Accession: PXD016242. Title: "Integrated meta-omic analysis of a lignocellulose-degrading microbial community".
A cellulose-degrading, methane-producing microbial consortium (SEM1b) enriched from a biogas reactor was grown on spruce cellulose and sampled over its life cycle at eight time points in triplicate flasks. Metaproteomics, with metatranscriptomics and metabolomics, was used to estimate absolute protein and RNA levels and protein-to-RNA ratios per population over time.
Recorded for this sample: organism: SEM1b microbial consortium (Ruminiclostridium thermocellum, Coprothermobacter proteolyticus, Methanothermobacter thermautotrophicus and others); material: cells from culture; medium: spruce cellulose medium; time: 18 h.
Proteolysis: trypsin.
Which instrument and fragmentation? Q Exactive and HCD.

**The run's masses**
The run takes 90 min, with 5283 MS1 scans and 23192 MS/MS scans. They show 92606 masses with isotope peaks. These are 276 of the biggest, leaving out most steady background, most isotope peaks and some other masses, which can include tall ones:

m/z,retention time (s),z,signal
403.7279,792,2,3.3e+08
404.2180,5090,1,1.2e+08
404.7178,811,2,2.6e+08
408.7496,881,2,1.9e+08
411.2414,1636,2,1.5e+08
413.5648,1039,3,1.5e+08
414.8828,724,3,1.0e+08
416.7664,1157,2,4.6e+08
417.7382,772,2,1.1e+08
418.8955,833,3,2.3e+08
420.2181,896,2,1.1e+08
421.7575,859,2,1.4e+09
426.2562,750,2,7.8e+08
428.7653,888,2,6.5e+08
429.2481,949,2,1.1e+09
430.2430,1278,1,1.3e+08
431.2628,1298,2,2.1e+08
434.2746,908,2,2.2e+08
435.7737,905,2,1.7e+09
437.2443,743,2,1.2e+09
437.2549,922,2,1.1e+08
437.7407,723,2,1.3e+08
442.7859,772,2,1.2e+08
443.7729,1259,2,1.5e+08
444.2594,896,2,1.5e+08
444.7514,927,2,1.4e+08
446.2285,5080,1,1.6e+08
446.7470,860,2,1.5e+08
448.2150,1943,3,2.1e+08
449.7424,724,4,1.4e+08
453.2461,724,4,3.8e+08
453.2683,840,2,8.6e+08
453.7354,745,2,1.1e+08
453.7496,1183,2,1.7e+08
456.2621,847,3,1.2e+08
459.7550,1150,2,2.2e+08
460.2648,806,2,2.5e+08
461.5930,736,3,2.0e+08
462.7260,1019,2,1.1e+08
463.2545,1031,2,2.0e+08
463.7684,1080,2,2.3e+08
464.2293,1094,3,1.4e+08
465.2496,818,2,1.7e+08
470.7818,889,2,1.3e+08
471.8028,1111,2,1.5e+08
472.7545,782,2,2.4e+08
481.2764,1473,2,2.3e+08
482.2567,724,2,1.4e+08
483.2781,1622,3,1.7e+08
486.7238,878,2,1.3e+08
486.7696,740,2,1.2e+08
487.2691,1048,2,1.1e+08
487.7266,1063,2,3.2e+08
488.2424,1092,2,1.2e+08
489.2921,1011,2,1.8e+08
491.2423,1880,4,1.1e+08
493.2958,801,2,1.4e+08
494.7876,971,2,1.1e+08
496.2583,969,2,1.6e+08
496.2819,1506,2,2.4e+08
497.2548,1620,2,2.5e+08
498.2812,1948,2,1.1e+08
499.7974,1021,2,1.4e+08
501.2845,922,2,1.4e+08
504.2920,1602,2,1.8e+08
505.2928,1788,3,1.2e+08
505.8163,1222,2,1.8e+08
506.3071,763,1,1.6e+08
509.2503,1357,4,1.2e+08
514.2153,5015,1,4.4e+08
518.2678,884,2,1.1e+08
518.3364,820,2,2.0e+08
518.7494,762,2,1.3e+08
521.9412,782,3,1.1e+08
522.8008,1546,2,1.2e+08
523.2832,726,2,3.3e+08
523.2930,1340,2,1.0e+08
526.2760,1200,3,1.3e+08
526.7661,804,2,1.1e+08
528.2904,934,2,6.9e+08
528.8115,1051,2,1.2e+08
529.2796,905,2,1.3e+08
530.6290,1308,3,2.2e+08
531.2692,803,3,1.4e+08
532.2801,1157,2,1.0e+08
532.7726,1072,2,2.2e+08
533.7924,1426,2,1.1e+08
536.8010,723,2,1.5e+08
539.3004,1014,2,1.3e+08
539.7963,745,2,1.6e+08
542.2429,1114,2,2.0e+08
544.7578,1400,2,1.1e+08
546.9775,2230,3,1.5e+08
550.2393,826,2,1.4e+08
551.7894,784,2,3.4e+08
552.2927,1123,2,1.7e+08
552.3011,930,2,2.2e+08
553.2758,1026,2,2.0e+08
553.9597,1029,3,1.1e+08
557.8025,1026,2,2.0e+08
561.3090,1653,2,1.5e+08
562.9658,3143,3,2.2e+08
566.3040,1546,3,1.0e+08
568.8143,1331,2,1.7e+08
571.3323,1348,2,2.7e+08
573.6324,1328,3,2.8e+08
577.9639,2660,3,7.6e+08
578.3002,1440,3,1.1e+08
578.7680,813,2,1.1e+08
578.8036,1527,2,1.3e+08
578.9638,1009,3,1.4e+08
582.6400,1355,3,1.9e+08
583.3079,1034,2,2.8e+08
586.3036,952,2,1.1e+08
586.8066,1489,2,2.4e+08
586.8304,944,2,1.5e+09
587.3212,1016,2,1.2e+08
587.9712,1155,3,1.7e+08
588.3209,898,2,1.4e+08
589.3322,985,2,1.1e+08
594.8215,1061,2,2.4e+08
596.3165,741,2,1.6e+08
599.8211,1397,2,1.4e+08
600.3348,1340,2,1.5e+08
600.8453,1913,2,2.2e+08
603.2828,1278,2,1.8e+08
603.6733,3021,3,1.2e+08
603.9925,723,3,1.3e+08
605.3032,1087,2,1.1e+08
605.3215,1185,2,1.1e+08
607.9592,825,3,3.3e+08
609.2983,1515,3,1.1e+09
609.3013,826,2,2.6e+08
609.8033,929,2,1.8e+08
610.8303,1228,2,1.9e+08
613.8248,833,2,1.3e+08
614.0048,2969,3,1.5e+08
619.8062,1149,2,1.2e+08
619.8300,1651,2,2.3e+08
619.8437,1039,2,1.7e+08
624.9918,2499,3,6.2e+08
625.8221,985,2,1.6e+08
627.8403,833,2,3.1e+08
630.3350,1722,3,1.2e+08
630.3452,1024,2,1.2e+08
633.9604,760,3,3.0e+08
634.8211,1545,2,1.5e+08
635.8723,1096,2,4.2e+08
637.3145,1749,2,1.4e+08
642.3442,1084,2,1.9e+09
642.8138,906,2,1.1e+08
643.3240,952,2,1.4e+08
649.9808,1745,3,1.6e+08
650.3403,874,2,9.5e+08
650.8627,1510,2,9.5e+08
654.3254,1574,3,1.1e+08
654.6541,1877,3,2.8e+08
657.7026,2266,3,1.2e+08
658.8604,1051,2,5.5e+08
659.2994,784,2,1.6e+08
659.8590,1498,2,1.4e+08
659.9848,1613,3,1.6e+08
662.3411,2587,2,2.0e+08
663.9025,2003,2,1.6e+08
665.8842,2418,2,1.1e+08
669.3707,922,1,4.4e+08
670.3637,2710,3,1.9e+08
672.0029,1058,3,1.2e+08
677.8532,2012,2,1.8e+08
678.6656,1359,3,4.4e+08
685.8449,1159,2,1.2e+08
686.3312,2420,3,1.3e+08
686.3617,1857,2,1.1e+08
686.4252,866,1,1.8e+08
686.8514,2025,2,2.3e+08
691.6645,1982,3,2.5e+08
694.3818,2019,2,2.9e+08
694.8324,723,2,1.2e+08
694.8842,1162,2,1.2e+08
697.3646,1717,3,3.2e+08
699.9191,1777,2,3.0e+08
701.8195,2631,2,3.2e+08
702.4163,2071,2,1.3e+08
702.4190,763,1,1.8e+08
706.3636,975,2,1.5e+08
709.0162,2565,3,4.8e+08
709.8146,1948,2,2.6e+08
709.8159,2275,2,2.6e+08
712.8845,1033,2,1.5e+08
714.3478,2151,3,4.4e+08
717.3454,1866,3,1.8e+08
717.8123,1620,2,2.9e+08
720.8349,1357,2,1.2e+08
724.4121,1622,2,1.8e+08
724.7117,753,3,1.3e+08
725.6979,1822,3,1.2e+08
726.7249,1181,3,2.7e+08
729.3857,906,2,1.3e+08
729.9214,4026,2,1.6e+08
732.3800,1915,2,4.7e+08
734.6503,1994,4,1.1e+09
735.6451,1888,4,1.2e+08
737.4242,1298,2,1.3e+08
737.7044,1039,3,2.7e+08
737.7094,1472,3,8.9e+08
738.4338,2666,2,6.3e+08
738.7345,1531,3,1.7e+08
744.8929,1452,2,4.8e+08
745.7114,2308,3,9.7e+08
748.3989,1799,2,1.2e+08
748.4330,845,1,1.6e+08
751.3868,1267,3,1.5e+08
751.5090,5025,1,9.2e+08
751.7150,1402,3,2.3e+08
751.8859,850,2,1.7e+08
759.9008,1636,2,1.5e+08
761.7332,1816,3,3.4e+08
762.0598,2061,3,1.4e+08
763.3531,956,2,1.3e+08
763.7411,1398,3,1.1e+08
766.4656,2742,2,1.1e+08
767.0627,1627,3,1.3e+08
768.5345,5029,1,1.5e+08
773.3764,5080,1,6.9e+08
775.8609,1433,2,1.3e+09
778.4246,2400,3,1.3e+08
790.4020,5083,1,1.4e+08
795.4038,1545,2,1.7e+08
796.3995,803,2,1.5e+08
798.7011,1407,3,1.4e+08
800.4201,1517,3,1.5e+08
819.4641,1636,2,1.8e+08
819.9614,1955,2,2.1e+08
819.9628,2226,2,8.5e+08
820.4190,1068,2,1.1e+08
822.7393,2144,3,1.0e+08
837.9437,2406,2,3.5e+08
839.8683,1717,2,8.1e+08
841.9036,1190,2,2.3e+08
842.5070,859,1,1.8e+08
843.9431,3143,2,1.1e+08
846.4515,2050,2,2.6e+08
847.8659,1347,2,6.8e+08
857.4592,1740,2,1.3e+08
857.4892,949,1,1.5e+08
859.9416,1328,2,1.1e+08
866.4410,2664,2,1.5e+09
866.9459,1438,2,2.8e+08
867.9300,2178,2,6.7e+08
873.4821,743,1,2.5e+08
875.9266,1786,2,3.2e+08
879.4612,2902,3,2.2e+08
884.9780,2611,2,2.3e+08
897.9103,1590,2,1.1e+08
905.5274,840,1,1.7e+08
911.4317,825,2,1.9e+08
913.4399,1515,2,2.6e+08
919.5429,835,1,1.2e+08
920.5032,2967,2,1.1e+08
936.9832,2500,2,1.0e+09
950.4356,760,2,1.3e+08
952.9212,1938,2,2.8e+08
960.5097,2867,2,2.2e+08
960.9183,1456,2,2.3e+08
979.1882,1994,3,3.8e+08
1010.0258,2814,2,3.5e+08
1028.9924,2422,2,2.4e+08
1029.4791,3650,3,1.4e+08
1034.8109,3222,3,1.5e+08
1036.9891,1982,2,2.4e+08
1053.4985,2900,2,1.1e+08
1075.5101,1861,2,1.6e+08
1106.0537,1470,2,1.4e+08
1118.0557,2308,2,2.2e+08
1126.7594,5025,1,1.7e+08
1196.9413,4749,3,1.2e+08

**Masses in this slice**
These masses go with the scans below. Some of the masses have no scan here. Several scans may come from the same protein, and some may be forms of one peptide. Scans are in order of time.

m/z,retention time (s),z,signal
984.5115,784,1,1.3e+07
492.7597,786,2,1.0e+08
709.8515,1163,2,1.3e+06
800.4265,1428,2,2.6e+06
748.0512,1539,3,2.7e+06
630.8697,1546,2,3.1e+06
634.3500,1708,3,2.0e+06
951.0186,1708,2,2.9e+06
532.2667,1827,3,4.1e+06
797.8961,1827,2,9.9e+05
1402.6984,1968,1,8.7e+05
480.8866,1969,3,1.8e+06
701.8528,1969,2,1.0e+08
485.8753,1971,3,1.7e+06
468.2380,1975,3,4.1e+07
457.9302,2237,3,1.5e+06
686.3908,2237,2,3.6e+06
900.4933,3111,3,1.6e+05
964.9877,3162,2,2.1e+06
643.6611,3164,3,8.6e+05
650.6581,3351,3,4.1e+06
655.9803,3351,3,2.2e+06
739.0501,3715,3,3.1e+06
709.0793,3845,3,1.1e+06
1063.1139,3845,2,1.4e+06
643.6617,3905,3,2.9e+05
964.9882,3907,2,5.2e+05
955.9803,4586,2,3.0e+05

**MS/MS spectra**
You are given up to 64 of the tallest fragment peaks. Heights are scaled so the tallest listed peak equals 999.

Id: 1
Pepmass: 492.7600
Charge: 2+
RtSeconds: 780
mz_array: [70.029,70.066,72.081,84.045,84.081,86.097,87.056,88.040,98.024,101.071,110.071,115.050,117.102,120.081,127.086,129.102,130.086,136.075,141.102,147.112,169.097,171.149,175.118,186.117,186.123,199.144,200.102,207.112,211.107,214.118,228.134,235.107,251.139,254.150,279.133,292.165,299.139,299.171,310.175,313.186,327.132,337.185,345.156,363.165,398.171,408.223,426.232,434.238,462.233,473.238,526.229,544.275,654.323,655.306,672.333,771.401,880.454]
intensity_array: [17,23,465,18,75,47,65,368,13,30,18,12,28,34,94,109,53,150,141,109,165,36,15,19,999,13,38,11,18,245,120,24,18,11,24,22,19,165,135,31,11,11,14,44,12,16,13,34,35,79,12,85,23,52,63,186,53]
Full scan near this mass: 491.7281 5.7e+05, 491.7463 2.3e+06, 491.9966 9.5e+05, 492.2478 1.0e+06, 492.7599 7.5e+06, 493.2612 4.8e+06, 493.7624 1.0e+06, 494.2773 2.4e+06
Call: NVVQAYYK
P(correct): 99%
Source protein: Extracellular solute-binding protein family 1 (Cst_c26520, L7VS50, Thermoclostridium stercorarium)
Fragment ions: 186.123 = a2 | 72.081 = Imm-V | 214.118 = b2 | 771.401 = y6 | 299.171 = int VQA | 136.075 = Imm-Y | 310.175 = y2 | 228.134 = int VQ | 147.112 = y1 | 129.102 = y1-H2O | 544.275 = y4 | 473.238 = y3 | 84.081 = Imm-K-NH3 | 87.056 = a1 | 672.333 = y5 | 130.086 = y1-NH3 | 655.306 = y5-NH3 | 363.165 = int QAY | 200.102 = int QA | 171.149 = int VV-CO | 462.233 = int VQAY | 313.186 = b3 | 101.071 = Imm-Q | 235.107 = int AY | 292.165 = y2-H2O | 299.139 = int YY-CO | 84.045 = Imm-Q-NH3 | 199.144 = int VV | 526.229 = int QAYY | 398.171 = int AYY | 207.112 = int AY-CO | 327.132 = int YY

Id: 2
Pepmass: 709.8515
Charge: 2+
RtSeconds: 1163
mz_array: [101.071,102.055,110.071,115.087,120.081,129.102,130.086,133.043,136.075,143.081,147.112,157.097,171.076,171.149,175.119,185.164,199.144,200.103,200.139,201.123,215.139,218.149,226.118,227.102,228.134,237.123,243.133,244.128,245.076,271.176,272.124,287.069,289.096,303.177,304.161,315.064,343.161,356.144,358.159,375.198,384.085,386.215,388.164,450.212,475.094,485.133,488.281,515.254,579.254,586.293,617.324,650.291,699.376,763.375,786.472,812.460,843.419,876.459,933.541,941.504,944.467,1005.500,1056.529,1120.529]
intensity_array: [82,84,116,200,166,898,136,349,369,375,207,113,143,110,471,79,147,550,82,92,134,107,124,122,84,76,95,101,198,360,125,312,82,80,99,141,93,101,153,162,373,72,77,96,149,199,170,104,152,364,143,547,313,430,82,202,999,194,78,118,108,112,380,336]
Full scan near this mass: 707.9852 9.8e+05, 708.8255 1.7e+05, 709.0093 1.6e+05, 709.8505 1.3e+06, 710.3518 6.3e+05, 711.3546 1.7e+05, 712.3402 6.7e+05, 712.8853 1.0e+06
Call: AAGVDELIAEM(ox)QR
P(correct): 99%
Source protein: Extracellular solute-binding protein family 1 (Cst_c26520, L7VS50, Thermoclostridium stercorarium)
Fragment ions: 200.103 = b3 | 650.291 = y5 | 175.119 = y1 | 763.375 = y6 | 1056.529 = y9-CH4SO | 143.081 = b2 | 586.293 = y5-CH4SO | 1120.529 = y9 | 699.376 = y6-CH4SO | 812.460 = y7-CH4SO | 115.087 = a2 | 876.459 = y7 | 358.159 = int DEL | 579.254 = y4 | 272.124 = int GVD | 941.504 = y8-CH4SO | 1005.500 = y8 | 515.254 = y4-CH4SO | 450.212 = y3 | 343.161 = int AGVD | 102.055 = Imm-E | 228.134 = int AGV | 101.071 = Imm-Q | 303.177 = y2 | 386.215 = y3-CH4SO

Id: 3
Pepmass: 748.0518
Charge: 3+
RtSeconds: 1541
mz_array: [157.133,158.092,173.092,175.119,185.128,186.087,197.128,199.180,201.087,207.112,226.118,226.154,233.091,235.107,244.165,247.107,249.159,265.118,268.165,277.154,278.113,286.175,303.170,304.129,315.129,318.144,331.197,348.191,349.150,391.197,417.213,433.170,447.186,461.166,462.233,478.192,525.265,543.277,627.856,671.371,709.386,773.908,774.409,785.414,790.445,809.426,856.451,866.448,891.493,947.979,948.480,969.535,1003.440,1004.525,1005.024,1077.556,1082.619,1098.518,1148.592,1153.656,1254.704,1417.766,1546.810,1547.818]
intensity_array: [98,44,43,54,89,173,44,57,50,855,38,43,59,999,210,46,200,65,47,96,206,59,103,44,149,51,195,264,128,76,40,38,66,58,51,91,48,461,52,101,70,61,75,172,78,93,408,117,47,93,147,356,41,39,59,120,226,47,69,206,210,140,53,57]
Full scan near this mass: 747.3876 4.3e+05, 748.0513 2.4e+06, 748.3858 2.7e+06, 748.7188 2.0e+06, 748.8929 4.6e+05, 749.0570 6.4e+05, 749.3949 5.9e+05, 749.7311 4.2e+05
Call: YALYNAEYTALLANKPDSPK
P(correct): 99%
Source protein: Diaminopimelate decarboxylase (lysA, L7VTS4, Thermoclostridium stercorarium)
Fragment ions: 235.107 = b2 | 207.112 = a2 | 543.277 = y5 | 856.451 = y8 | 969.535 = y9 | 348.191 = b3 | 1082.619 = y10 | 244.165 = y2 | 1254.704 = y12 | 1153.656 = y11 | 278.113 = int YN | 249.159 = int LY-CO | 331.197 = y3 | 186.087 = int NA | 785.414 = y7 | 315.129 = int NAE | 948.480 = y17++ M+1 | 1417.766 = y13 | 349.150 = int YNA | 866.448 = y16++ | 671.371 = y6 | 157.133 = int AL-CO | 277.154 = int LY | 809.426 = y15++ | 947.979 = y17++ | 478.192 = int YNAE | 185.128 = int AL | 391.197 = int LYN | 774.409 = y14++ M+1 | 709.386 = y13++ | 265.118 = int YT | 773.908 = y14++ | 1005.024 = y18++ M+1 | 286.175 = int TAL | 1547.818 = y14 M+1 | 1546.810 = y14 | 627.856 = y12++ | 462.233 = int ALYN | 201.087 = int AE | 525.265 = y5-H2O | 268.165 = int TAL-H2O | 247.107 = int YT-H2O | 158.092 = int NA-CO | 226.154 = y2-H2O | 173.092 = int TA | 1004.525 = y18++

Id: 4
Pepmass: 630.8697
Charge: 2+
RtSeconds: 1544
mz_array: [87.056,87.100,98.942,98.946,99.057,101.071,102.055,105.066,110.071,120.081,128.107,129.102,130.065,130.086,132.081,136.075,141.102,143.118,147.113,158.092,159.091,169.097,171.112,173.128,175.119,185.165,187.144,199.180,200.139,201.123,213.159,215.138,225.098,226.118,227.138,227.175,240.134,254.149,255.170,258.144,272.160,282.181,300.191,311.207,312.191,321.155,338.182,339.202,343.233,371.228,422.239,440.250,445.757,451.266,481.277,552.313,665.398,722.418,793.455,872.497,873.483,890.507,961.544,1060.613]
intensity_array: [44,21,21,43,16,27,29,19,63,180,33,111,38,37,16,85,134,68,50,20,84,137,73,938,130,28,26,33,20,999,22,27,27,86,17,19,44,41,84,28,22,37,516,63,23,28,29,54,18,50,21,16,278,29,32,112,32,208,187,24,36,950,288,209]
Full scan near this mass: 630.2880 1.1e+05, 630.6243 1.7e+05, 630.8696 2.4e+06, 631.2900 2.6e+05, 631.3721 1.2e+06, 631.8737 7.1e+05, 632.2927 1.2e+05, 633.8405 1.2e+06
Call: SIVAPAGITLYR
P(correct): 99%
Source protein: Diaminopimelate decarboxylase (lysA, L7VTS4, Thermoclostridium stercorarium)
Fragment ions: 201.123 = b2 | 890.507 = y8 | 173.128 = a2 | 300.191 = b3 | 961.544 = y9 | 445.757 = y8++ | 1060.613 = y10 | 722.418 = y6 | 793.455 = y7 | 169.097 = int AP | 141.102 = int AP-CO | 175.119 = y1 | 552.313 = y4 | 226.118 = int PAG | 136.075 = Imm-Y | 171.112 = int VA | 143.118 = int VA-CO | 339.202 = int VAPA | 371.228 = b4 | 240.134 = int APA | 254.149 = int GIT-H2O | 282.181 = b3-H2O | 873.483 = y8-NH3 | 665.398 = y5 | 481.277 = y9++ | 338.182 = y2 | 451.266 = y3 | 321.155 = y2-NH3 | 185.165 = int IV-CO | 215.138 = int IT | 187.144 = int IT-CO | 872.497 = y8-H2O | 213.159 = int IV | 272.160 = int GIT | 158.092 = y1-NH3 | 343.233 = a4 | 440.250 = int PAGIT

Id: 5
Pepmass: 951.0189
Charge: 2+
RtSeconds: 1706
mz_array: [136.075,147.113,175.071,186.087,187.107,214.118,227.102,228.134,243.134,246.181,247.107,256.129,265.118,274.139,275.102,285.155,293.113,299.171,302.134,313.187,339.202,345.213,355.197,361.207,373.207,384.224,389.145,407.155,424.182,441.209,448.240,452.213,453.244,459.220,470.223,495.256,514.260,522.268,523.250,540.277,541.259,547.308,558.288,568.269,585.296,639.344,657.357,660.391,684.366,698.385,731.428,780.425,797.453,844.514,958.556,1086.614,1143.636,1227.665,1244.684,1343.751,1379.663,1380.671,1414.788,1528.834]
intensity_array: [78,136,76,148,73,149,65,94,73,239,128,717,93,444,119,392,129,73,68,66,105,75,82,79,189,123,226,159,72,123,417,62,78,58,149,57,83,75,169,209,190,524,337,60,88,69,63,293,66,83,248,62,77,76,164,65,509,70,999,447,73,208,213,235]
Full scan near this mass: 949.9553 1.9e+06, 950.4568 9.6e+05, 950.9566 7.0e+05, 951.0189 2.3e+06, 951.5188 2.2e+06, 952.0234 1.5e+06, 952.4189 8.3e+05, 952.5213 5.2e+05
Call: SSVVNAVTGQNLAIVSDVK
P(correct): 99%
Source protein: Small GTP-binding protein (Cthe_0042, A3DBF4, Acetivibrio thermocellus)
Fragment ions: 1244.684 = y12 | 256.129 = b3-H2O | 547.308 = y5 | 1143.636 = y11 | 1343.751 = y13 | 274.139 = b3 | 448.240 = y4 | 285.155 = int VNA | 558.288 = b6 | 660.391 = y6 | 731.428 = y7 | 246.181 = y2 | 1528.834 = y15 | 1414.788 = y14 | 540.277 = b6-H2O | 541.259 = b6-NH3 | 373.207 = b4 | 958.556 = y9 | 470.223 = b5-NH3 | 214.118 = int VN | 186.087 = int NA | 147.113 = y1 | 384.224 = int VVNA | 228.134 = int NL | 355.197 = b4-H2O | 361.207 = y3 | 175.071 = b2 | 844.514 = y8 | 345.213 = a4 | 187.107 = int SV | 299.171 = int NLA | 1227.665 = y12-NH3 | 639.344 = b7-H2O | 302.134 = int VSD | 313.187 = int VVN | 1086.614 = y10 | 657.357 = b7

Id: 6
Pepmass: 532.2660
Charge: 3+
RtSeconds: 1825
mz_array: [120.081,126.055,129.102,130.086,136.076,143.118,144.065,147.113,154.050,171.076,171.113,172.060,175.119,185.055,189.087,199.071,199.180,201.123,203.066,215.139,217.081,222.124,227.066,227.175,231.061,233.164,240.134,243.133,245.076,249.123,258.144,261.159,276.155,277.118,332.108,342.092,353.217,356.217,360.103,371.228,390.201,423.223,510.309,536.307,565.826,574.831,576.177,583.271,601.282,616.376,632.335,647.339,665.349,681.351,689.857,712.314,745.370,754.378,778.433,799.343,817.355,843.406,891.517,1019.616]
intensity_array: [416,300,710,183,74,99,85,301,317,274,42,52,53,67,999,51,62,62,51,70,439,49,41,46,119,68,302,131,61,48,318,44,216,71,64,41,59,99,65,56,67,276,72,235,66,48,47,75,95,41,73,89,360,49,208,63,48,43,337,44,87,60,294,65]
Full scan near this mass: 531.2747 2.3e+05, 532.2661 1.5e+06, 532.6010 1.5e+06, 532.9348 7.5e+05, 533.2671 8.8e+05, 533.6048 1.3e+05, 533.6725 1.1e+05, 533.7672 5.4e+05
Call: SEDDEKLIELFEK
P(correct): 99%
Source protein: Small GTP-binding protein (Cthe_0042, A3DBF4, Acetivibrio thermocellus)
Fragment ions: 189.087 = a2 | 129.102 = y1-H2O | 217.081 = b2 | 120.081 = Imm-F | 665.349 = y5 | 778.433 = y6 | 258.144 = y2-H2O | 147.113 = y1 | 891.517 = y7 | 423.223 = y3 | 536.307 = y4 | 276.155 = y2 | 689.857 = y11++ | 130.086 = y1-NH3 | 243.133 = int IE | 231.061 = int DD | 356.217 = int LIE | 647.339 = y5-H2O | 817.355 = b7 | 510.309 = y8++ | 277.118 = int FE | 215.139 = int IE-CO | 233.164 = int LF-CO | 390.201 = int ELF | 565.826 = y9-H2O++ | 1019.616 = y8 | 360.103 = int EDD | 332.108 = b3 | 199.180 = int LI-CO | 245.076 = int ED | 353.217 = int EKL-H2O | 371.228 = int EKL | 199.071 = b2-H2O | 203.066 = int DD-CO | 681.351 = y11-NH3++ | 574.831 = y9++ | 745.370 = y12-H2O++ | 249.123 = int FE-CO | 576.177 = b5 | 227.175 = int LI | 261.159 = int LF | 799.343 = b7-H2O | 754.378 = y12++ | 227.066 = int ED-H2O | 342.092 = int EDD-H2O

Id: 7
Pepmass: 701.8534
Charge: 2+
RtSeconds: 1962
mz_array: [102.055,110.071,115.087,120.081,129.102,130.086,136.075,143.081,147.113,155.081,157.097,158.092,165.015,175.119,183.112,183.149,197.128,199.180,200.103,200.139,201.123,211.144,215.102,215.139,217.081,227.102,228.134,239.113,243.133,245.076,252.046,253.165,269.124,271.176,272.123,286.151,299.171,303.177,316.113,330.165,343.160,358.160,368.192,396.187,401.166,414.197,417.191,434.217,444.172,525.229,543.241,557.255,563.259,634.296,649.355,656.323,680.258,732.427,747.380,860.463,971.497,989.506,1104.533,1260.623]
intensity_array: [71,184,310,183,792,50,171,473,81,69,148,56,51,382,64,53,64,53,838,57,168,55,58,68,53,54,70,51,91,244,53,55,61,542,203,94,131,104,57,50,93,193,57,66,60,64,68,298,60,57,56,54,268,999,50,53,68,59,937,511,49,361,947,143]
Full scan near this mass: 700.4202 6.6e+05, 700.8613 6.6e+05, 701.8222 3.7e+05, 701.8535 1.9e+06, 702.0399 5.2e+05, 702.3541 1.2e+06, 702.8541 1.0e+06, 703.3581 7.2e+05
Against scan 2, this peptide measures about 16.00 Da lighter. Shared peaks include scan 2's b2, b3, y1 and y2. Moved by the same mass: that scan's y3 to 434.217, y4 to 563.259, y5 to 634.296, y6 to 747.380, y7 to 860.463.
Call: AAGVDELIAEMQR
P(correct): 99%
Source protein: Extracellular solute-binding protein family 1 (Cst_c26520, L7VS50, Thermoclostridium stercorarium)
Fragment ions: 634.296 = y5 | 1104.533 = y9 | 747.380 = y6 | 200.103 = b3 | 129.102 = int GV-CO | 271.176 = a4 | 860.463 = y7 | 143.081 = b2 | 175.119 = y1 | 989.506 = y8 | 115.087 = a2 | 434.217 = y3 | 563.259 = y4 | 245.076 = int DE | 272.123 = int GVD | 358.160 = int DEL | 157.097 = int GV | 1260.623 = y11 | 299.171 = b4 | 303.177 = y2 | 286.151 = y2-NH3 | 343.160 = int AGVD | 243.133 = int EL | 102.055 = Imm-E | 228.134 = int AGV | 215.139 = int EL-CO | 417.191 = y3-NH3 | 396.187 = b5-H2O | 414.197 = b5 | 401.166 = int GVDE | 215.102 = int VD | 525.229 = b6-H2O | 543.241 = b6 | 158.092 = y1-NH3 | 656.323 = b7 | 217.081 = int DE-CO | 971.497 = y8-H2O

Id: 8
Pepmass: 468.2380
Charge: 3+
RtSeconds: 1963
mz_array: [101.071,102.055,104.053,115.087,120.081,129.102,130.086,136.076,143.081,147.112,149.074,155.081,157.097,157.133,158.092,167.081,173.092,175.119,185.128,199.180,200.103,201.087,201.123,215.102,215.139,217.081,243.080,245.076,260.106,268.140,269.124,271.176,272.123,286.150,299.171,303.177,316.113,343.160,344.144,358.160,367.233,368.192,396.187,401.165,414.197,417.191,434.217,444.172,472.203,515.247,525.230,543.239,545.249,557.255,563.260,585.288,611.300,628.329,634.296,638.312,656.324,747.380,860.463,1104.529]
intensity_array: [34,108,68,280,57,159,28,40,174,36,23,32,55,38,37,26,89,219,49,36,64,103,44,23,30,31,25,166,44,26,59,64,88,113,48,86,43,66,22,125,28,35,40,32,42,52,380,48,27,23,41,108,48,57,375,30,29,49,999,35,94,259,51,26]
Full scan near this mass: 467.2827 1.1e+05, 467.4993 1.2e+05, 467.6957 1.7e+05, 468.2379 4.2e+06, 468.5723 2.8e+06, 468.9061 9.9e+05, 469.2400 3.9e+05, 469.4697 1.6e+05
Same neutral mass as scan 7, in a different charge state and at about the same time. Recurring here: scan 7's y1, y2, y3, y4, y5, y6, y7 and y9.
Call: AAGVDELIAEMQR
P(correct): 99%
Source protein: Extracellular solute-binding protein family 1 (Cst_c26520, L7VS50, Thermoclostridium stercorarium)
Fragment ions: 634.296 = y5 | 434.217 = y3 | 563.260 = y4 | 115.087 = a2 | 747.380 = y6 | 175.119 = y1 | 143.081 = b2 | 245.076 = int DE | 129.102 = int GV-CO | 358.160 = int DEL | 286.150 = y2-NH3 | 543.239 = b6 | 102.055 = Imm-E | 201.087 = int AE | 656.324 = b7 | 173.092 = int AE-CO | 272.123 = int GVD | 303.177 = y2 | 104.053 = Imm-M | 343.160 = int AGVD | 200.103 = b3 | 271.176 = a4 | 157.097 = int GV | 417.191 = y3-NH3 | 860.463 = y7 | 185.128 = int IA | 628.329 = a7 | 299.171 = b4 | 545.249 = y4-H2O | 260.106 = int MQ | 414.197 = b5 | 525.230 = b6-H2O | 396.187 = b5-H2O | 157.133 = int IA-CO | 158.092 = y1-NH3 | 638.312 = b7-H2O | 101.071 = Imm-Q | 401.165 = int GVDE | 217.081 = int DE-CO | 1104.529 = y9 | 215.102 = int VD | 515.247 = a6 | 344.144 = int VDE

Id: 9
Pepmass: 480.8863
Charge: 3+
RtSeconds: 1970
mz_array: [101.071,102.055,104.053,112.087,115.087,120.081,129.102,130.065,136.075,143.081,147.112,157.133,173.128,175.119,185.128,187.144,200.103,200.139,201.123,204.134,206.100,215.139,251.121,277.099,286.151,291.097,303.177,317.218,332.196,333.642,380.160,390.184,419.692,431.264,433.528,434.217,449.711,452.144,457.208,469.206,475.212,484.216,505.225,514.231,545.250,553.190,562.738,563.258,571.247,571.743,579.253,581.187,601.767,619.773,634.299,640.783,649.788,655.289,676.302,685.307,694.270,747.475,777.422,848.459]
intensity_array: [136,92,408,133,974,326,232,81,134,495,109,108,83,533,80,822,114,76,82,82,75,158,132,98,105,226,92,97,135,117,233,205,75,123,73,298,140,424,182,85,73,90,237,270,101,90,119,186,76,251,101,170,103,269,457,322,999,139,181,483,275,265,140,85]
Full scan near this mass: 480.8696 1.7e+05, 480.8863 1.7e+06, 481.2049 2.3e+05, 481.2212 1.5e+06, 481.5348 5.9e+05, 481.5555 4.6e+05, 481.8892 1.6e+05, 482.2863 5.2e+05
Against scan 7, this peptide measures about 37.94 Da heavier. The peaks in common include that scan's b2, b3, y1, y2, y3, y4 and y5. Shifted by that mass: that scan's b5 to 452.144, b6 to 581.187, b7 to 694.270.
Call: AAGVDELIAEMQR plus a calcium ion in place of two protons (+37.947 Da), site not determined
P(correct): 90%
Source protein: Extracellular solute-binding protein family 1 (Cst_c26520, L7VS50, Thermoclostridium stercorarium)
Fragment ions: 649.788 = y11++ | 115.087 = a2 | 175.119 = y1 | 143.081 = b2 | 685.307 = y12++ | 634.299 = y5 | 452.144 = b5 | 104.053 = Imm-M | 640.783 = y11-H2O++ | 434.217 = y3 | 694.270 = b7 | 571.743 = y9++ | 563.258 = y4 | 457.208 = y12+++ | 676.302 = y12-H2O++ | 581.187 = b6 | 101.071 = Imm-Q | 112.087 = Imm-R-NH3 | 562.738 = y9-H2O++ | 200.103 = b3 | 157.133 = int IA-CO | 286.151 = y2-NH3 | 545.250 = y4-H2O | 102.055 = Imm-E | 303.177 = y2 | 553.190 = a6 | 185.128 = int IA | 433.528 = y11+++ | 475.212 = prec-NH3+++

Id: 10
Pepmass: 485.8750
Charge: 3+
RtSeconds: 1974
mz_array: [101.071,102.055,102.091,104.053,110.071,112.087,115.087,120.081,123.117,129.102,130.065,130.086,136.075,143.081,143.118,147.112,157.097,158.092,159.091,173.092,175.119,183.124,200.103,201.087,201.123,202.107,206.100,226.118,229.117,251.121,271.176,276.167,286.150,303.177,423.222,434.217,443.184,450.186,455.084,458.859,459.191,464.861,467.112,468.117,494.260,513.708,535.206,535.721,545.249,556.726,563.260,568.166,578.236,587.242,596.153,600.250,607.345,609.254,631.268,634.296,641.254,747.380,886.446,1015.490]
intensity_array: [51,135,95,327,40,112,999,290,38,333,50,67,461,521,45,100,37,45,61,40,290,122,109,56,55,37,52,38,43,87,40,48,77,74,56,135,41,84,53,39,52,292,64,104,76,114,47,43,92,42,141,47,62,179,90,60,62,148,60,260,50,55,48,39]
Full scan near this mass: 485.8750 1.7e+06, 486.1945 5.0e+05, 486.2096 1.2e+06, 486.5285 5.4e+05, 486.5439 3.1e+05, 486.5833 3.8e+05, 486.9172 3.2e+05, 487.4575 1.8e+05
Compared with scan 7, the neutral mass is about 52.91 Da heavier. Shared peaks include scan 7's b2, b3, y1, y2, y3, y4, y5 and y6. Moved by the same mass: that scan's b5 to 467.112, b6 to 596.153.
Call: AAGVDELIAEMQR, carrying an iron(III) ion in place of three protons (+52.911 Da) at an undetermined site
P(correct): 90%
Source protein: Extracellular solute-binding protein family 1 (Cst_c26520, L7VS50, Thermoclostridium stercorarium)
Fragment ions: 115.087 = a2 | 143.081 = b2 | 129.102 = int GV-CO | 104.053 = Imm-M | 175.119 = y1 | 634.296 = y5 | 563.260 = y4 | 102.055 = Imm-E | 434.217 = y3 | 112.087 = Imm-R-NH3 | 200.103 = b3 | 545.249 = y4-H2O | 596.153 = b6 | 286.150 = y2-NH3 | 303.177 = y2 | 467.112 = b5 | 201.087 = int AE | 747.380 = y6 | 101.071 = Imm-Q | 158.092 = y1-NH3 | 173.092 = int AE-CO | 157.097 = int GV

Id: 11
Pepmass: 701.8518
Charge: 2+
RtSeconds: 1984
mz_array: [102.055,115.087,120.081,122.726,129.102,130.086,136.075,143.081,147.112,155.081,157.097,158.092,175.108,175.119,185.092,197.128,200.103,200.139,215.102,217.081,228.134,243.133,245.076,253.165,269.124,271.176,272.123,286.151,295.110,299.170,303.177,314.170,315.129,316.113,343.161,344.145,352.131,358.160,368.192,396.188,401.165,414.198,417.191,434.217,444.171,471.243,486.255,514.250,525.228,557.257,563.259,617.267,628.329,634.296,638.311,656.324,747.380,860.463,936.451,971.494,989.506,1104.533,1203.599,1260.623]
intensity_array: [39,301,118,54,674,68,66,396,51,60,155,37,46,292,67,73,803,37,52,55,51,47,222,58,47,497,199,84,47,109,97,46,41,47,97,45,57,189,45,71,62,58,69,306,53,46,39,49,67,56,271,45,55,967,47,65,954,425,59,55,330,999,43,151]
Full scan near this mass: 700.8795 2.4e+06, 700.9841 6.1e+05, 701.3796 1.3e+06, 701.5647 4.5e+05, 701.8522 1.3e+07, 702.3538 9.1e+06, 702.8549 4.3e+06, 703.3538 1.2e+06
Same neutral mass as scan 8, at another charge and at about the same time. Recurring here: scan 8's y1, y2, y3, y4, y5, y6, y7 and y9.
Call: AAGVDELIAEMQR
P(correct): 99%
Source protein: Extracellular solute-binding protein family 1 (Cst_c26520, L7VS50, Thermoclostridium stercorarium)
Fragment ions: 1104.533 = y9 | 634.296 = y5 | 747.380 = y6 | 200.103 = b3 | 129.102 = int GV-CO | 271.176 = a4 | 860.463 = y7 | 143.081 = b2 | 989.506 = y8 | 434.217 = y3 | 115.087 = a2 | 175.119 = y1 | 563.259 = y4 | 245.076 = int DE | 272.123 = int GVD | 358.160 = int DEL | 157.097 = int GV | 1260.623 = y11 | 299.170 = b4 | 303.177 = y2 | 343.161 = int AGVD | 286.151 = y2-NH3 | 396.188 = b5-H2O | 417.191 = y3-NH3 | 525.228 = b6-H2O | 656.324 = b7 | 401.165 = int GVDE | 414.198 = b5 | 971.494 = y8-H2O | 628.329 = a7 | 217.081 = int DE-CO | 215.102 = int VD | 228.134 = int AGV | 638.311 = b7-H2O | 243.133 = int EL | 314.170 = int IAE | 471.243 = int DELI | 344.145 = int VDE | 617.267 = y5-NH3 | 1203.599 = y10 | 102.055 = Imm-E | 486.255 = y8-H2O++ | 158.092 = y1-NH3

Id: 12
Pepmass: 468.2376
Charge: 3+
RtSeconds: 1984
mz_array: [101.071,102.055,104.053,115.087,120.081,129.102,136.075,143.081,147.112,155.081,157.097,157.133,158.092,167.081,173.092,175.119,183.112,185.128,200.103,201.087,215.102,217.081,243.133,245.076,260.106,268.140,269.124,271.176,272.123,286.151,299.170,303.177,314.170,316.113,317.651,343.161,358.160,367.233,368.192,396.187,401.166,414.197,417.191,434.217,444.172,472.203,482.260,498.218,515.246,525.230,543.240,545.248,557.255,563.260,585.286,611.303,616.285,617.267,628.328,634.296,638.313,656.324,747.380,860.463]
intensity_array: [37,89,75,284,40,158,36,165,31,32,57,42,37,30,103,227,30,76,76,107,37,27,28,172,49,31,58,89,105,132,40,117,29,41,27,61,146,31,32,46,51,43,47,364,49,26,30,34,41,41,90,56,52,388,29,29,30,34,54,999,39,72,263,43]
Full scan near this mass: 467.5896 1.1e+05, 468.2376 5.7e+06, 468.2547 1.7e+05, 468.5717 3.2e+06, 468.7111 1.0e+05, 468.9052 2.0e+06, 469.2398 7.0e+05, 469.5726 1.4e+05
The same precursor as scan 8 and at about the same time. Shared peaks include scan 8's b7, y1, y2, y3, y4, y5, y6 and y7.
Call: AAGVDELIAEMQR
P(correct): 99%
Source protein: Extracellular solute-binding protein family 1 (Cst_c26520, L7VS50, Thermoclostridium stercorarium)
Fragment ions: 634.296 = y5 | 563.260 = y4 | 434.217 = y3 | 115.087 = a2 | 747.380 = y6 | 175.119 = y1 | 245.076 = int DE | 143.081 = b2 | 129.102 = int GV-CO | 358.160 = int DEL | 286.151 = y2-NH3 | 303.177 = y2 | 201.087 = int AE | 272.123 = int GVD | 173.092 = int AE-CO | 543.240 = b6 | 102.055 = Imm-E | 271.176 = a4 | 185.128 = int IA | 200.103 = b3 | 104.053 = Imm-M | 656.324 = b7 | 343.161 = int AGVD | 157.097 = int GV | 545.248 = y4-H2O | 628.328 = a7 | 401.166 = int GVDE | 260.106 = int MQ | 417.191 = y3-NH3 | 396.187 = b5-H2O | 414.197 = b5 | 860.463 = y7 | 157.133 = int IA-CO | 515.246 = a6 | 525.230 = b6-H2O | 299.170 = b4 | 638.313 = b7-H2O | 101.071 = Imm-Q | 158.092 = y1-NH3 | 215.102 = int VD | 617.267 = y5-NH3 | 616.285 = y5-H2O | 314.170 = int IAE | 243.133 = int EL | 317.651 = y5++ | 217.081 = int DE-CO

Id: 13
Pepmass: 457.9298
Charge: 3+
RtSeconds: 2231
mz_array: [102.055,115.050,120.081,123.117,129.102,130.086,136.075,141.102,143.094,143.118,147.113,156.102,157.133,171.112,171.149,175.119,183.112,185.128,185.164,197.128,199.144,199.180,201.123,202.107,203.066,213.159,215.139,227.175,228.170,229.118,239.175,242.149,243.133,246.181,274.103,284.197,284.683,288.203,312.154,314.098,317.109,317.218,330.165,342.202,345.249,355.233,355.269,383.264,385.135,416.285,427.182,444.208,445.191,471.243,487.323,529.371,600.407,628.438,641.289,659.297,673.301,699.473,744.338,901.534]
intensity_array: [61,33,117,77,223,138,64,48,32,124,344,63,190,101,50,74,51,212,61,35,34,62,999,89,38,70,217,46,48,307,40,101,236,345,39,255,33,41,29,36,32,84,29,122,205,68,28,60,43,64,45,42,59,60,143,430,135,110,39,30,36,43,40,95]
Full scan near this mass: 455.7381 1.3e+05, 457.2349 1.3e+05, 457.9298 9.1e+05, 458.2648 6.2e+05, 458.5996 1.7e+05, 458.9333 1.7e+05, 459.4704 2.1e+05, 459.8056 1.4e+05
Call: DILESDAVAIVVK
P(correct): 99%
Source protein: Small GTP-binding protein (Cthe_0042, A3DBF4, Acetivibrio thermocellus)
Fragment ions: 201.123 = a2 | 529.371 = y5 | 246.181 = y2 | 147.113 = y1 | 229.118 = b2 | 284.197 = int VAI | 243.133 = int LE | 129.102 = y1-H2O | 215.139 = int LE-CO | 185.128 = int AI | 345.249 = y3 | 157.133 = int AI-CO | 130.086 = y1-NH3 | 143.118 = int AV-CO | 342.202 = b3 | 628.438 = y6 | 242.149 = int AVA | 171.112 = int AV | 901.534 = y9 | 213.159 = int IV | 355.233 = int AVAI | 199.180 = int IL-CO | 102.055 = Imm-E | 185.164 = int IV-CO | 471.243 = b4 | 383.264 = int VAIV | 445.191 = int LESD | 171.149 = int VV-CO | 228.170 = y2-H2O | 227.175 = int IL | 699.473 = y7 | 744.338 = b7 | 274.103 = int SDA | 203.066 = int SD | 673.301 = b6 | 199.144 = int VV | 330.165 = int LES | 312.154 = int LES-H2O

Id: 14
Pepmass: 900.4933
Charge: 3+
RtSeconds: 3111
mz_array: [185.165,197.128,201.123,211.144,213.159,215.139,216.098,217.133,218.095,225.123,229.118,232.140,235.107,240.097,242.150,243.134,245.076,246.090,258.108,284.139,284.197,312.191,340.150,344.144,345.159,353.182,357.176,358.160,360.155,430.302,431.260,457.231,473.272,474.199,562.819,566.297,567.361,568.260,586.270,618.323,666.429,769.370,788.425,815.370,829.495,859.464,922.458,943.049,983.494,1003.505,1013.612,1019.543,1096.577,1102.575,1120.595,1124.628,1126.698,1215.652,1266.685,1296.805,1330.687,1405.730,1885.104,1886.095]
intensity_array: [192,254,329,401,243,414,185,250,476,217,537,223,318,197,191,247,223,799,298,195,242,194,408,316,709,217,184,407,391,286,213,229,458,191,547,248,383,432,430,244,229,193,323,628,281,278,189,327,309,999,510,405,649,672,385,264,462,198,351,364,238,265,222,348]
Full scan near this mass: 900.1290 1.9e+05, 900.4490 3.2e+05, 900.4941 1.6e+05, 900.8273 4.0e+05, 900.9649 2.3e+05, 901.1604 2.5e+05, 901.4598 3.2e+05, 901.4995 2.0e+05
Call: C(pam)AVEQNVPITNYGILIAYVHGILK
P(correct): 40%
Source protein: Small GTP-binding protein (Cthe_0042, A3DBF4, Acetivibrio thermocellus), if the peptide is right
Fragment ions: 246.090 = b2 | 345.159 = b3 | 815.370 = b7 | 1013.612 = y9 | 218.095 = a2 | 1126.698 = y10 | 567.361 = y5 | 1296.805 = y12 | 1886.095 = y17 M+1 | 943.049 = y17++ | 430.302 = y4 | 829.495 = y7 | 284.197 = int GIL | 666.429 = y6 | 1885.104 = y17 | 312.191 = int PIT | 474.199 = b4 | 357.176 = int VEQ

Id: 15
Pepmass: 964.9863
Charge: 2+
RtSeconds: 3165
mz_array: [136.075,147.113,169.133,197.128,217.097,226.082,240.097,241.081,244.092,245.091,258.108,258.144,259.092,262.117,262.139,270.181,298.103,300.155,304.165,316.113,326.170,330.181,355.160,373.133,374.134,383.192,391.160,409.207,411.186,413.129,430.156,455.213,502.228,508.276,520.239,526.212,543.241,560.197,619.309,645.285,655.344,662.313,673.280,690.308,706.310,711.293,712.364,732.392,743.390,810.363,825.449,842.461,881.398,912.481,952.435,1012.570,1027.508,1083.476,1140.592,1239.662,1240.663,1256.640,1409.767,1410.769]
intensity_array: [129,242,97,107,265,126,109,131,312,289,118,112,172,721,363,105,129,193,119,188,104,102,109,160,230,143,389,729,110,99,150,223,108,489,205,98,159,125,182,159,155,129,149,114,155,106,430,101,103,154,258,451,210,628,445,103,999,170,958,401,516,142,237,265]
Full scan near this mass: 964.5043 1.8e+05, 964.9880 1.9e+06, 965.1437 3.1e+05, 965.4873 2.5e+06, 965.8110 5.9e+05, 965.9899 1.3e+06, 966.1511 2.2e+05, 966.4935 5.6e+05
Call: FNEEGLVLN(deam)SLGFVFDK
P(correct): 99%
Source protein: Extracellular solute-binding protein family 1 (Cst_c26520, L7VS50, Thermoclostridium stercorarium)
Fragment ions: 1027.508 = y9 | 1140.592 = y10 | 409.207 = y3 | 262.117 = b2 | 912.481 = y8 | 1240.663 = y11 M+1 | 508.276 = y4 | 712.364 = y6 | 1239.662 = y11 | 391.160 = b3 | 262.139 = y2 | 244.092 = int NE | 245.091 = b2-NH3 | 1410.769 = y13 M+1 | 825.449 = y7 | 147.113 = y1 | 1409.767 = y13 | 374.134 = b3-NH3 | 300.155 = int EGL | 316.113 = int EEG | 259.092 = int EE | 373.133 = int NEE | 655.344 = y5 | 430.156 = int NEEG | 673.280 = b6-NH3 | 241.081 = int EE-H2O | 298.103 = int EEG-H2O | 662.313 = a6 | 226.082 = int NE-H2O | 560.197 = b5-NH3 | 304.165 = int GFV | 690.308 = b6 | 258.144 = int SLG | 270.181 = int GLV

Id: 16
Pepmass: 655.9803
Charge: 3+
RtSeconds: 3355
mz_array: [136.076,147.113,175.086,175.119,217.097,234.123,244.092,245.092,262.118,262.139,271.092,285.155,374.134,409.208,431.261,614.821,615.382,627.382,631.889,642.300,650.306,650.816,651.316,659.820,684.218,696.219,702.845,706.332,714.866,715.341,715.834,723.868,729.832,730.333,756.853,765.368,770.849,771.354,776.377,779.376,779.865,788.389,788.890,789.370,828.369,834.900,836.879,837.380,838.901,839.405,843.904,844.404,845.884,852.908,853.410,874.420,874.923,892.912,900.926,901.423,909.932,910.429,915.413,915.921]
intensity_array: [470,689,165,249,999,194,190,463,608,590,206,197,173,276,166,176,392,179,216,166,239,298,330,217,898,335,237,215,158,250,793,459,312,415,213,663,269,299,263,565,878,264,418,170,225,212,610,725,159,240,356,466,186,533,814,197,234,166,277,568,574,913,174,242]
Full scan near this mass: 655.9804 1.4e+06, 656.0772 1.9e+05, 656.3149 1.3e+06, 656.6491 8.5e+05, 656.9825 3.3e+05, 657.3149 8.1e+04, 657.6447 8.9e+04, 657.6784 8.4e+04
Call: unidentified

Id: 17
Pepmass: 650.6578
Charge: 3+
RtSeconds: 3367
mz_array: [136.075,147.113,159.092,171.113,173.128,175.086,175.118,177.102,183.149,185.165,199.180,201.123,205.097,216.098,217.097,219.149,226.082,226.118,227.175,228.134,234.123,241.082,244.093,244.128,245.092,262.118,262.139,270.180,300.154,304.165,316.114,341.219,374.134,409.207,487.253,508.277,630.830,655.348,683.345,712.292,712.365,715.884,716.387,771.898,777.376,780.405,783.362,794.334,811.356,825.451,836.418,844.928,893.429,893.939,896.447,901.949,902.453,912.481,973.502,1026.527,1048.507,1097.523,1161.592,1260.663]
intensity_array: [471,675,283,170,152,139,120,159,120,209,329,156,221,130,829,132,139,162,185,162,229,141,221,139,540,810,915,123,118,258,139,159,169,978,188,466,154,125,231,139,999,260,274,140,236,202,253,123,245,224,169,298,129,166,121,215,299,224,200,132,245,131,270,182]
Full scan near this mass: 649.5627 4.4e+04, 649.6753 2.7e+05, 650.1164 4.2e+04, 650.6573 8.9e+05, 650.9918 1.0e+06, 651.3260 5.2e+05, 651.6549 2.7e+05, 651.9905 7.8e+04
Call: no peptide assigned

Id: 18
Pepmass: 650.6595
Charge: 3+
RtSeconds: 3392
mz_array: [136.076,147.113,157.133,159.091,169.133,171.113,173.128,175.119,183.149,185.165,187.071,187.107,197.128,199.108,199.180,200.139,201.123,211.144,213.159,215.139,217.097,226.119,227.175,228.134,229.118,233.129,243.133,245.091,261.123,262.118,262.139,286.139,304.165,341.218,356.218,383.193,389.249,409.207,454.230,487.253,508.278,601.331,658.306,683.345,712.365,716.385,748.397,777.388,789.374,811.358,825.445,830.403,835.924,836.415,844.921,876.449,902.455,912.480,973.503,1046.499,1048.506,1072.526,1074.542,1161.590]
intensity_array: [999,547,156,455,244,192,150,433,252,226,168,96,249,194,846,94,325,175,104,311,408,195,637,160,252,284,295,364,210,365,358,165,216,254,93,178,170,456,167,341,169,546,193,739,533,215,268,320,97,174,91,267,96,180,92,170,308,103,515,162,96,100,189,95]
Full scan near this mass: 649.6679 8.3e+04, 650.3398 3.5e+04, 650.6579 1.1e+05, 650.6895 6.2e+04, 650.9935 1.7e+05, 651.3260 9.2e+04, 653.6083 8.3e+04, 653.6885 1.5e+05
Call: no peptide assigned

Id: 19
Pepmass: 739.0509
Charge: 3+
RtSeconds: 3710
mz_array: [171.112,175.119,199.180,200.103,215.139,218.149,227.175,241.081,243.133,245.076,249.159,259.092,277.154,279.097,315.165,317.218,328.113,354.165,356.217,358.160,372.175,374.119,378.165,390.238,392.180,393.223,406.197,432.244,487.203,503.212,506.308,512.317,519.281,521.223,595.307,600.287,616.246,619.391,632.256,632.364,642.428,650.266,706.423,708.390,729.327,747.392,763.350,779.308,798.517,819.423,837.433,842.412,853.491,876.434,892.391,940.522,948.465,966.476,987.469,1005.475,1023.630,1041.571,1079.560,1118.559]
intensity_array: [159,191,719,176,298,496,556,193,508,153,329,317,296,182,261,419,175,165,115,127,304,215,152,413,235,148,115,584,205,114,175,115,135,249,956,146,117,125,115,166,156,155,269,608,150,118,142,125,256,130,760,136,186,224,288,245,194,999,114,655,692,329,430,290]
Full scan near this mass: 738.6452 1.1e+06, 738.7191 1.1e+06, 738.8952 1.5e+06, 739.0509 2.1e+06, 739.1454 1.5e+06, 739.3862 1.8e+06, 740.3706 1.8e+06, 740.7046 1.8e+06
Call: VAADTPDDIYLTSFSILFAR
P(correct): 90%
Source protein: Small GTP-binding protein (Cthe_0042, A3DBF4, Acetivibrio thermocellus)
Fragment ions: 1041.571 = y9 | 706.423 = y6 | 940.522 = y8 | 175.119 = y1 | 853.491 = y7 | 506.308 = y4 | 171.112 = b2 | 393.223 = y3 | 619.391 = y5

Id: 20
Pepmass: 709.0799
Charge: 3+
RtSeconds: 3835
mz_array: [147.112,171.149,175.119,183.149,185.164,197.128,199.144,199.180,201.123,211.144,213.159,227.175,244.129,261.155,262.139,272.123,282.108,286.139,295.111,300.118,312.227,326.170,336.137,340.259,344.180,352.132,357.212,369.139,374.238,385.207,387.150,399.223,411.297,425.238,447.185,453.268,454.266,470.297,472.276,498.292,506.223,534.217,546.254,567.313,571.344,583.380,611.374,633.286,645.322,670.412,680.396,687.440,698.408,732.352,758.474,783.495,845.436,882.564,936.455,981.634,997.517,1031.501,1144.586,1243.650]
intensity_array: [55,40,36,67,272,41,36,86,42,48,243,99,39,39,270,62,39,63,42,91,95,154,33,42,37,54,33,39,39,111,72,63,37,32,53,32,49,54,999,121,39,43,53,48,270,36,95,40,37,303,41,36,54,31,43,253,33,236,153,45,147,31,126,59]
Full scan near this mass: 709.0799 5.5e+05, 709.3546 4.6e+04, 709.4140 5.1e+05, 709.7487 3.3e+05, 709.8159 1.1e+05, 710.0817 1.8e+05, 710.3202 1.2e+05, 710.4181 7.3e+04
Call: IVGDLISPSDFVVLVVPIDK
P(correct): 99%
Source protein: Small GTP-binding protein (Cthe_0042, A3DBF4, Acetivibrio thermocellus)
Fragment ions: 472.276 = y4 | 670.412 = y6 | 185.164 = a2 | 571.344 = y5 | 262.139 = y2 | 783.495 = y7 | 213.159 = b2 | 882.564 = y8 | 326.170 = int PID | 997.517 = b10 | 1144.586 = b11 | 498.292 = b5 | 385.207 = b4 | 227.175 = int LI | 312.227 = int VVL | 611.374 = b6 | 300.118 = int PSD | 199.180 = int LI-CO | 387.150 = int SPSD | 183.149 = int PI-CO | 286.139 = int GDL | 399.223 = int GDLI | 272.123 = int VGD | 1243.650 = b12 | 147.112 = y1 | 698.408 = b7 | 470.297 = a5 | 546.254 = int PSDFV | 447.185 = int PSDF | 454.266 = y4-H2O | 211.144 = int PI | 981.634 = y9 | 201.123 = int IS | 197.128 = int VP | 680.396 = b7-H2O | 171.149 = int VV-CO | 244.129 = y2-H2O | 282.108 = int PSD-H2O | 411.297 = int VVLV | 645.322 = int PSDFVV | 583.380 = a6 | 199.144 = int VV | 357.212 = y3-H2O | 425.238 = int VPID

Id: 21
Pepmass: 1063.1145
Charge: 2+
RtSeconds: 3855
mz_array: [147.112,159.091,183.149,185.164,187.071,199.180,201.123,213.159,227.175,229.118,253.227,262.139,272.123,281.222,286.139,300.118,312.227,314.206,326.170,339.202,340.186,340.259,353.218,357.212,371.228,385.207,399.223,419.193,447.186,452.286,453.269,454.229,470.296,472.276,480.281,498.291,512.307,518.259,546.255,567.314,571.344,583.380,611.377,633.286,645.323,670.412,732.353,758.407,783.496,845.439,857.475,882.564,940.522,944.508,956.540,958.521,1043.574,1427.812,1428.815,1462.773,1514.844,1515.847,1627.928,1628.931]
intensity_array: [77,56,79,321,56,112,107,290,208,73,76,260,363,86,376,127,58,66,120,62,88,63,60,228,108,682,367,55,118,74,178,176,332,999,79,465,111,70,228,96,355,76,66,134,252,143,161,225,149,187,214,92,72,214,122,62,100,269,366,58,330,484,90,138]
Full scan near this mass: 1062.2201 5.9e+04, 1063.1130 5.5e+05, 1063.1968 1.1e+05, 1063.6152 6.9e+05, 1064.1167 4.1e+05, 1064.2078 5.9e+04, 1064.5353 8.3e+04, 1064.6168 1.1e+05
Same neutral mass as scan 20, in a different charge state and at about the same time. The peaks in common include that scan's b6, y1, y2, y4, y5, y6, y7 and y8.
Call: IVGDLISPSDFVVLVVPIDK
P(correct): 99%
Source protein: Small GTP-binding protein (Cthe_0042, A3DBF4, Acetivibrio thermocellus)
Fragment ions: 472.276 = y4 | 385.207 = b4 | 1515.847 = y14 M+1 | 498.291 = b5 | 286.139 = int GDL | 399.223 = int GDLI | 1428.815 = y13 M+1 | 272.123 = int VGD | 571.344 = y5 | 470.296 = a5 | 1514.844 = y14 | 185.164 = a2 | 213.159 = b2 | 1427.812 = y13 | 262.139 = y2 | 645.323 = int PSDFVV | 546.255 = int PSDFV | 357.212 = y3-H2O | 227.175 = int LI | 783.496 = y7 | 670.412 = y6 | 1628.931 = y15 M+1 | 300.118 = int PSD | 326.170 = int PID | 447.186 = int PSDF | 199.180 = int LI-CO | 201.123 = int IS | 882.564 = y8 | 1627.928 = y15 | 480.281 = b5-H2O | 147.112 = y1 | 583.380 = a6 | 229.118 = int DL | 611.377 = b6 | 314.206 = int LIS | 312.227 = int VVL

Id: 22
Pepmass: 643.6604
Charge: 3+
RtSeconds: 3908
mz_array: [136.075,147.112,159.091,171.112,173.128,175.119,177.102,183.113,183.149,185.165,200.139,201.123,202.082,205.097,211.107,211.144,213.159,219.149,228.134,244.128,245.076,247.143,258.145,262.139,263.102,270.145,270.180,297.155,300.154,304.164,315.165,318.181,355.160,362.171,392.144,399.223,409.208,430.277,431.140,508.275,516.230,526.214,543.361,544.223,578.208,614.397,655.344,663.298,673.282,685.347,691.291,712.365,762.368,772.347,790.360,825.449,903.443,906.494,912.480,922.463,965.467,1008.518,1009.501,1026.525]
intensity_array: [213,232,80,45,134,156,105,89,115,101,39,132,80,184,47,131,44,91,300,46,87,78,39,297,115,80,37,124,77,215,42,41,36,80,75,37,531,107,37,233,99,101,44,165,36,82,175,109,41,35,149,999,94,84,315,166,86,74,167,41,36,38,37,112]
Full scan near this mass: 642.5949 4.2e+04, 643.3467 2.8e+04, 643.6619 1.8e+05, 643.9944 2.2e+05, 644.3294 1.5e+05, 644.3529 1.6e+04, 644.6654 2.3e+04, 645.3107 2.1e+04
Same neutral mass as scan 15, at another charge, but 12 min later. A modification may sit on another residue here, which would move the fragments between the two sites. The peaks in common include scan 15's y1, y2, y3, y4, y5, y6, y7 and y8.
Call: FN(deam)EEGLVLNSLGFVFDK
P(correct): 98%
Source protein: Extracellular solute-binding protein family 1 (Cst_c26520, L7VS50, Thermoclostridium stercorarium)
Fragment ions: 712.365 = y6 | 409.208 = y3 | 790.360 = b7 | 228.134 = int LN | 262.139 = y2 | 508.275 = y4 | 147.112 = y1 | 304.164 = int GFV | 205.097 = int GF | 655.344 = y5 | 912.480 = y8 | 825.449 = y7 | 691.291 = b6 | 173.128 = int SL-CO | 201.123 = int SL | 297.155 = int LNS-H2O | 263.102 = b2 | 1026.525 = y9 | 663.298 = a6 | 177.102 = int GF-CO | 185.165 = int LV-CO | 762.368 = a7 | 219.149 = int FV-CO | 183.113 = int SL-H2O | 245.076 = int N(deam)E | 903.443 = b8 | 772.347 = b7-H2O | 362.171 = int VFD | 202.082 = int NS | 247.143 = int FV | 300.154 = int EGL | 392.144 = b3 | 244.128 = y2-H2O | 171.112 = int GL | 213.159 = int LV | 315.165 = int LNS | 318.181 = int LGF | 673.282 = b6-H2O | 200.139 = int LN-CO | 258.145 = int SLG | 1008.518 = y9-H2O | 399.223 = int EGLV | 1009.501 = y9-NH3 | 270.180 = int GLV | 431.140 = int N(deam)EEG | 578.208 = b5

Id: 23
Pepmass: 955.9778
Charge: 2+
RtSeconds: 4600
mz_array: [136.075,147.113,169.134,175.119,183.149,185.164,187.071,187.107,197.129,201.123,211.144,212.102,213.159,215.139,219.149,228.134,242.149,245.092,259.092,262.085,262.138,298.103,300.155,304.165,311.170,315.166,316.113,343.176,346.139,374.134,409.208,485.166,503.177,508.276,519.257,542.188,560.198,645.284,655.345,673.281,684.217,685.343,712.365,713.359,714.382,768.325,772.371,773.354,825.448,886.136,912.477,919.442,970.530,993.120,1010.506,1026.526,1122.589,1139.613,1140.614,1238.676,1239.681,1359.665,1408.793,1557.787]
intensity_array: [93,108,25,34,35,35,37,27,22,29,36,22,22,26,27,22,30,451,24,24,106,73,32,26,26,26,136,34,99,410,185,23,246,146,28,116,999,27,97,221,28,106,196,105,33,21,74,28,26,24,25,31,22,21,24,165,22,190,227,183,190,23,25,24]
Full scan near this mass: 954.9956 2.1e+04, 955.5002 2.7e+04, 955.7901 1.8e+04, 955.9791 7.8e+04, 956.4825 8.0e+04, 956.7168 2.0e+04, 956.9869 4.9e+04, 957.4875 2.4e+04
Against scan 15, this peptide measures about 18.02 Da lighter. The peaks in common include that scan's y1, y2, y3, y4, y5, y6, y7 and y8.
Call: FN(-nh3)EEGLVLNSLGFVFDK
P(correct): 75%
Source protein: Extracellular solute-binding protein family 1 (Cst_c26520, L7VS50, Thermoclostridium stercorarium), if the peptide is right
Fragment ions: 560.198 = b5 | 245.092 = b2 | 374.134 = b3 | 503.177 = b4 | 1140.614 = y10 M+1 | 673.281 = b6 | 712.365 = y6 | 1139.613 = y10 | 1239.681 = y11 M+1 | 409.208 = y3 | 1238.676 = y11 | 1026.526 = y9 | 508.276 = y4 | 316.113 = int EEG | 542.188 = b5-H2O | 147.113 = y1 | 262.138 = y2 | 346.139 = a3 | 655.345 = y5 | 298.103 = int EEG-H2O | 187.071 = int EG | 185.164 = int LV-CO | 300.155 = int EGL | 201.123 = int SL | 645.284 = a6 | 825.448 = y7 | 304.165 = int GFV | 315.166 = int LNS | 912.477 = y8 | 1408.793 = y13 | 259.092 = int EE | 485.166 = b4-H2O | 228.134 = int LN | 213.159 = int LV | 1122.589 = y10-NH3

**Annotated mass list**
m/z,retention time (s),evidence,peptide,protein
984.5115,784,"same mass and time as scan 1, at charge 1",NVVQAYYK,Extracellular solute-binding protein family 1 (L7VS50)
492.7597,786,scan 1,NVVQAYYK,Extracellular solute-binding protein family 1 (L7VS50)
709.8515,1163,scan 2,AAGVDELIAEM(ox)QR,Extracellular solute-binding protein family 1 (L7VS50)
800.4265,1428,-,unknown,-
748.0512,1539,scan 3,YALYNAEYTALLANKPDSPK,lysA
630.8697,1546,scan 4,SIVAPAGITLYR,lysA
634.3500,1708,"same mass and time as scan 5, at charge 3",SSVVNAVTGQNLAIVSDVK,Small GTP-binding protein (A3DBF4)
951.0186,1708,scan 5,SSVVNAVTGQNLAIVSDVK,Small GTP-binding protein (A3DBF4)
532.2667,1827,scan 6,SEDDEKLIELFEK,Small GTP-binding protein (A3DBF4)
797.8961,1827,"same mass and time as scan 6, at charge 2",SEDDEKLIELFEK,Small GTP-binding protein (A3DBF4)
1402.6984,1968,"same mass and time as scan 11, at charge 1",AAGVDELIAEMQR,Extracellular solute-binding protein family 1 (L7VS50)
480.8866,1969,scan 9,AAGVDELIAEMQR with a calcium ion in place of two protons (+37.947 Da) (unlocalised),Extracellular solute-binding protein family 1 (L7VS50)
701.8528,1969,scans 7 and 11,AAGVDELIAEMQR,Extracellular solute-binding protein family 1 (L7VS50)
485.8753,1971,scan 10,AAGVDELIAEMQR with an iron(III) ion in place of three protons (+52.911 Da); the site is not settled,Extracellular solute-binding protein family 1 (L7VS50)
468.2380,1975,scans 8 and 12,AAGVDELIAEMQR,Extracellular solute-binding protein family 1 (L7VS50)
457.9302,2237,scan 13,DILESDAVAIVVK,Small GTP-binding protein (A3DBF4)
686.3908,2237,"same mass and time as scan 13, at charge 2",DILESDAVAIVVK,Small GTP-binding protein (A3DBF4)
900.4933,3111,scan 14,C(pam)AVEQNVPITNYGILIAYVHGILK (only a guess),"Small GTP-binding protein (A3DBF4), if the peptide is right"
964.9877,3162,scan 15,FNEEGLVLN(deam)SLGFVFDK,Extracellular solute-binding protein family 1 (L7VS50)
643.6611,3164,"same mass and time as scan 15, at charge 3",FNEEGLVLN(deam)SLGFVFDK,Extracellular solute-binding protein family 1 (L7VS50)
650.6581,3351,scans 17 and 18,unknown,-
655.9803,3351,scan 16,unknown,-
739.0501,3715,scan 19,VAADTPDDIYLTSFSILFAR,Small GTP-binding protein (A3DBF4)
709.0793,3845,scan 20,IVGDLISPSDFVVLVVPIDK,Small GTP-binding protein (A3DBF4)
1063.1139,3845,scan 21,IVGDLISPSDFVVLVVPIDK,Small GTP-binding protein (A3DBF4)
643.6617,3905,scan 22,FN(deam)EEGLVLNSLGFVFDK,Extracellular solute-binding protein family 1 (L7VS50)
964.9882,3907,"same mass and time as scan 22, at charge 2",FN(deam)EEGLVLNSLGFVFDK,Extracellular solute-binding protein family 1 (L7VS50)
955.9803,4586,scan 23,FN(-nh3)EEGLVLNSLGFVFDK (uncertain),"Extracellular solute-binding protein family 1 (L7VS50), if the peptide is right"

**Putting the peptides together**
- Scans 1, 2, 7, 8, 9, 10, 11, 12, 15 and 22: 3 peptides of Extracellular solute-binding protein family 1 (Cst_c26520, L7VS50, Thermoclostridium stercorarium). These scans cover residues 428-444, 456-463 and 485-497 of its 508 residues. Scan 23 may belong here too.
- Scans 3 and 4: 2 peptides of Diaminopimelate decarboxylase (lysA, L7VTS4, Thermoclostridium stercorarium). These scans cover residues 293-304 and 330-349 of its 435 residues.
- Scans 5, 6, 13, 19, 20 and 21: 5 peptides of Small GTP-binding protein (Cthe_0042, A3DBF4, Acetivibrio thermocellus). These scans cover residues 25-43, 105-117, 173-192, 209-221 and 249-268 of its 400 residues. Scan 14 may belong here too.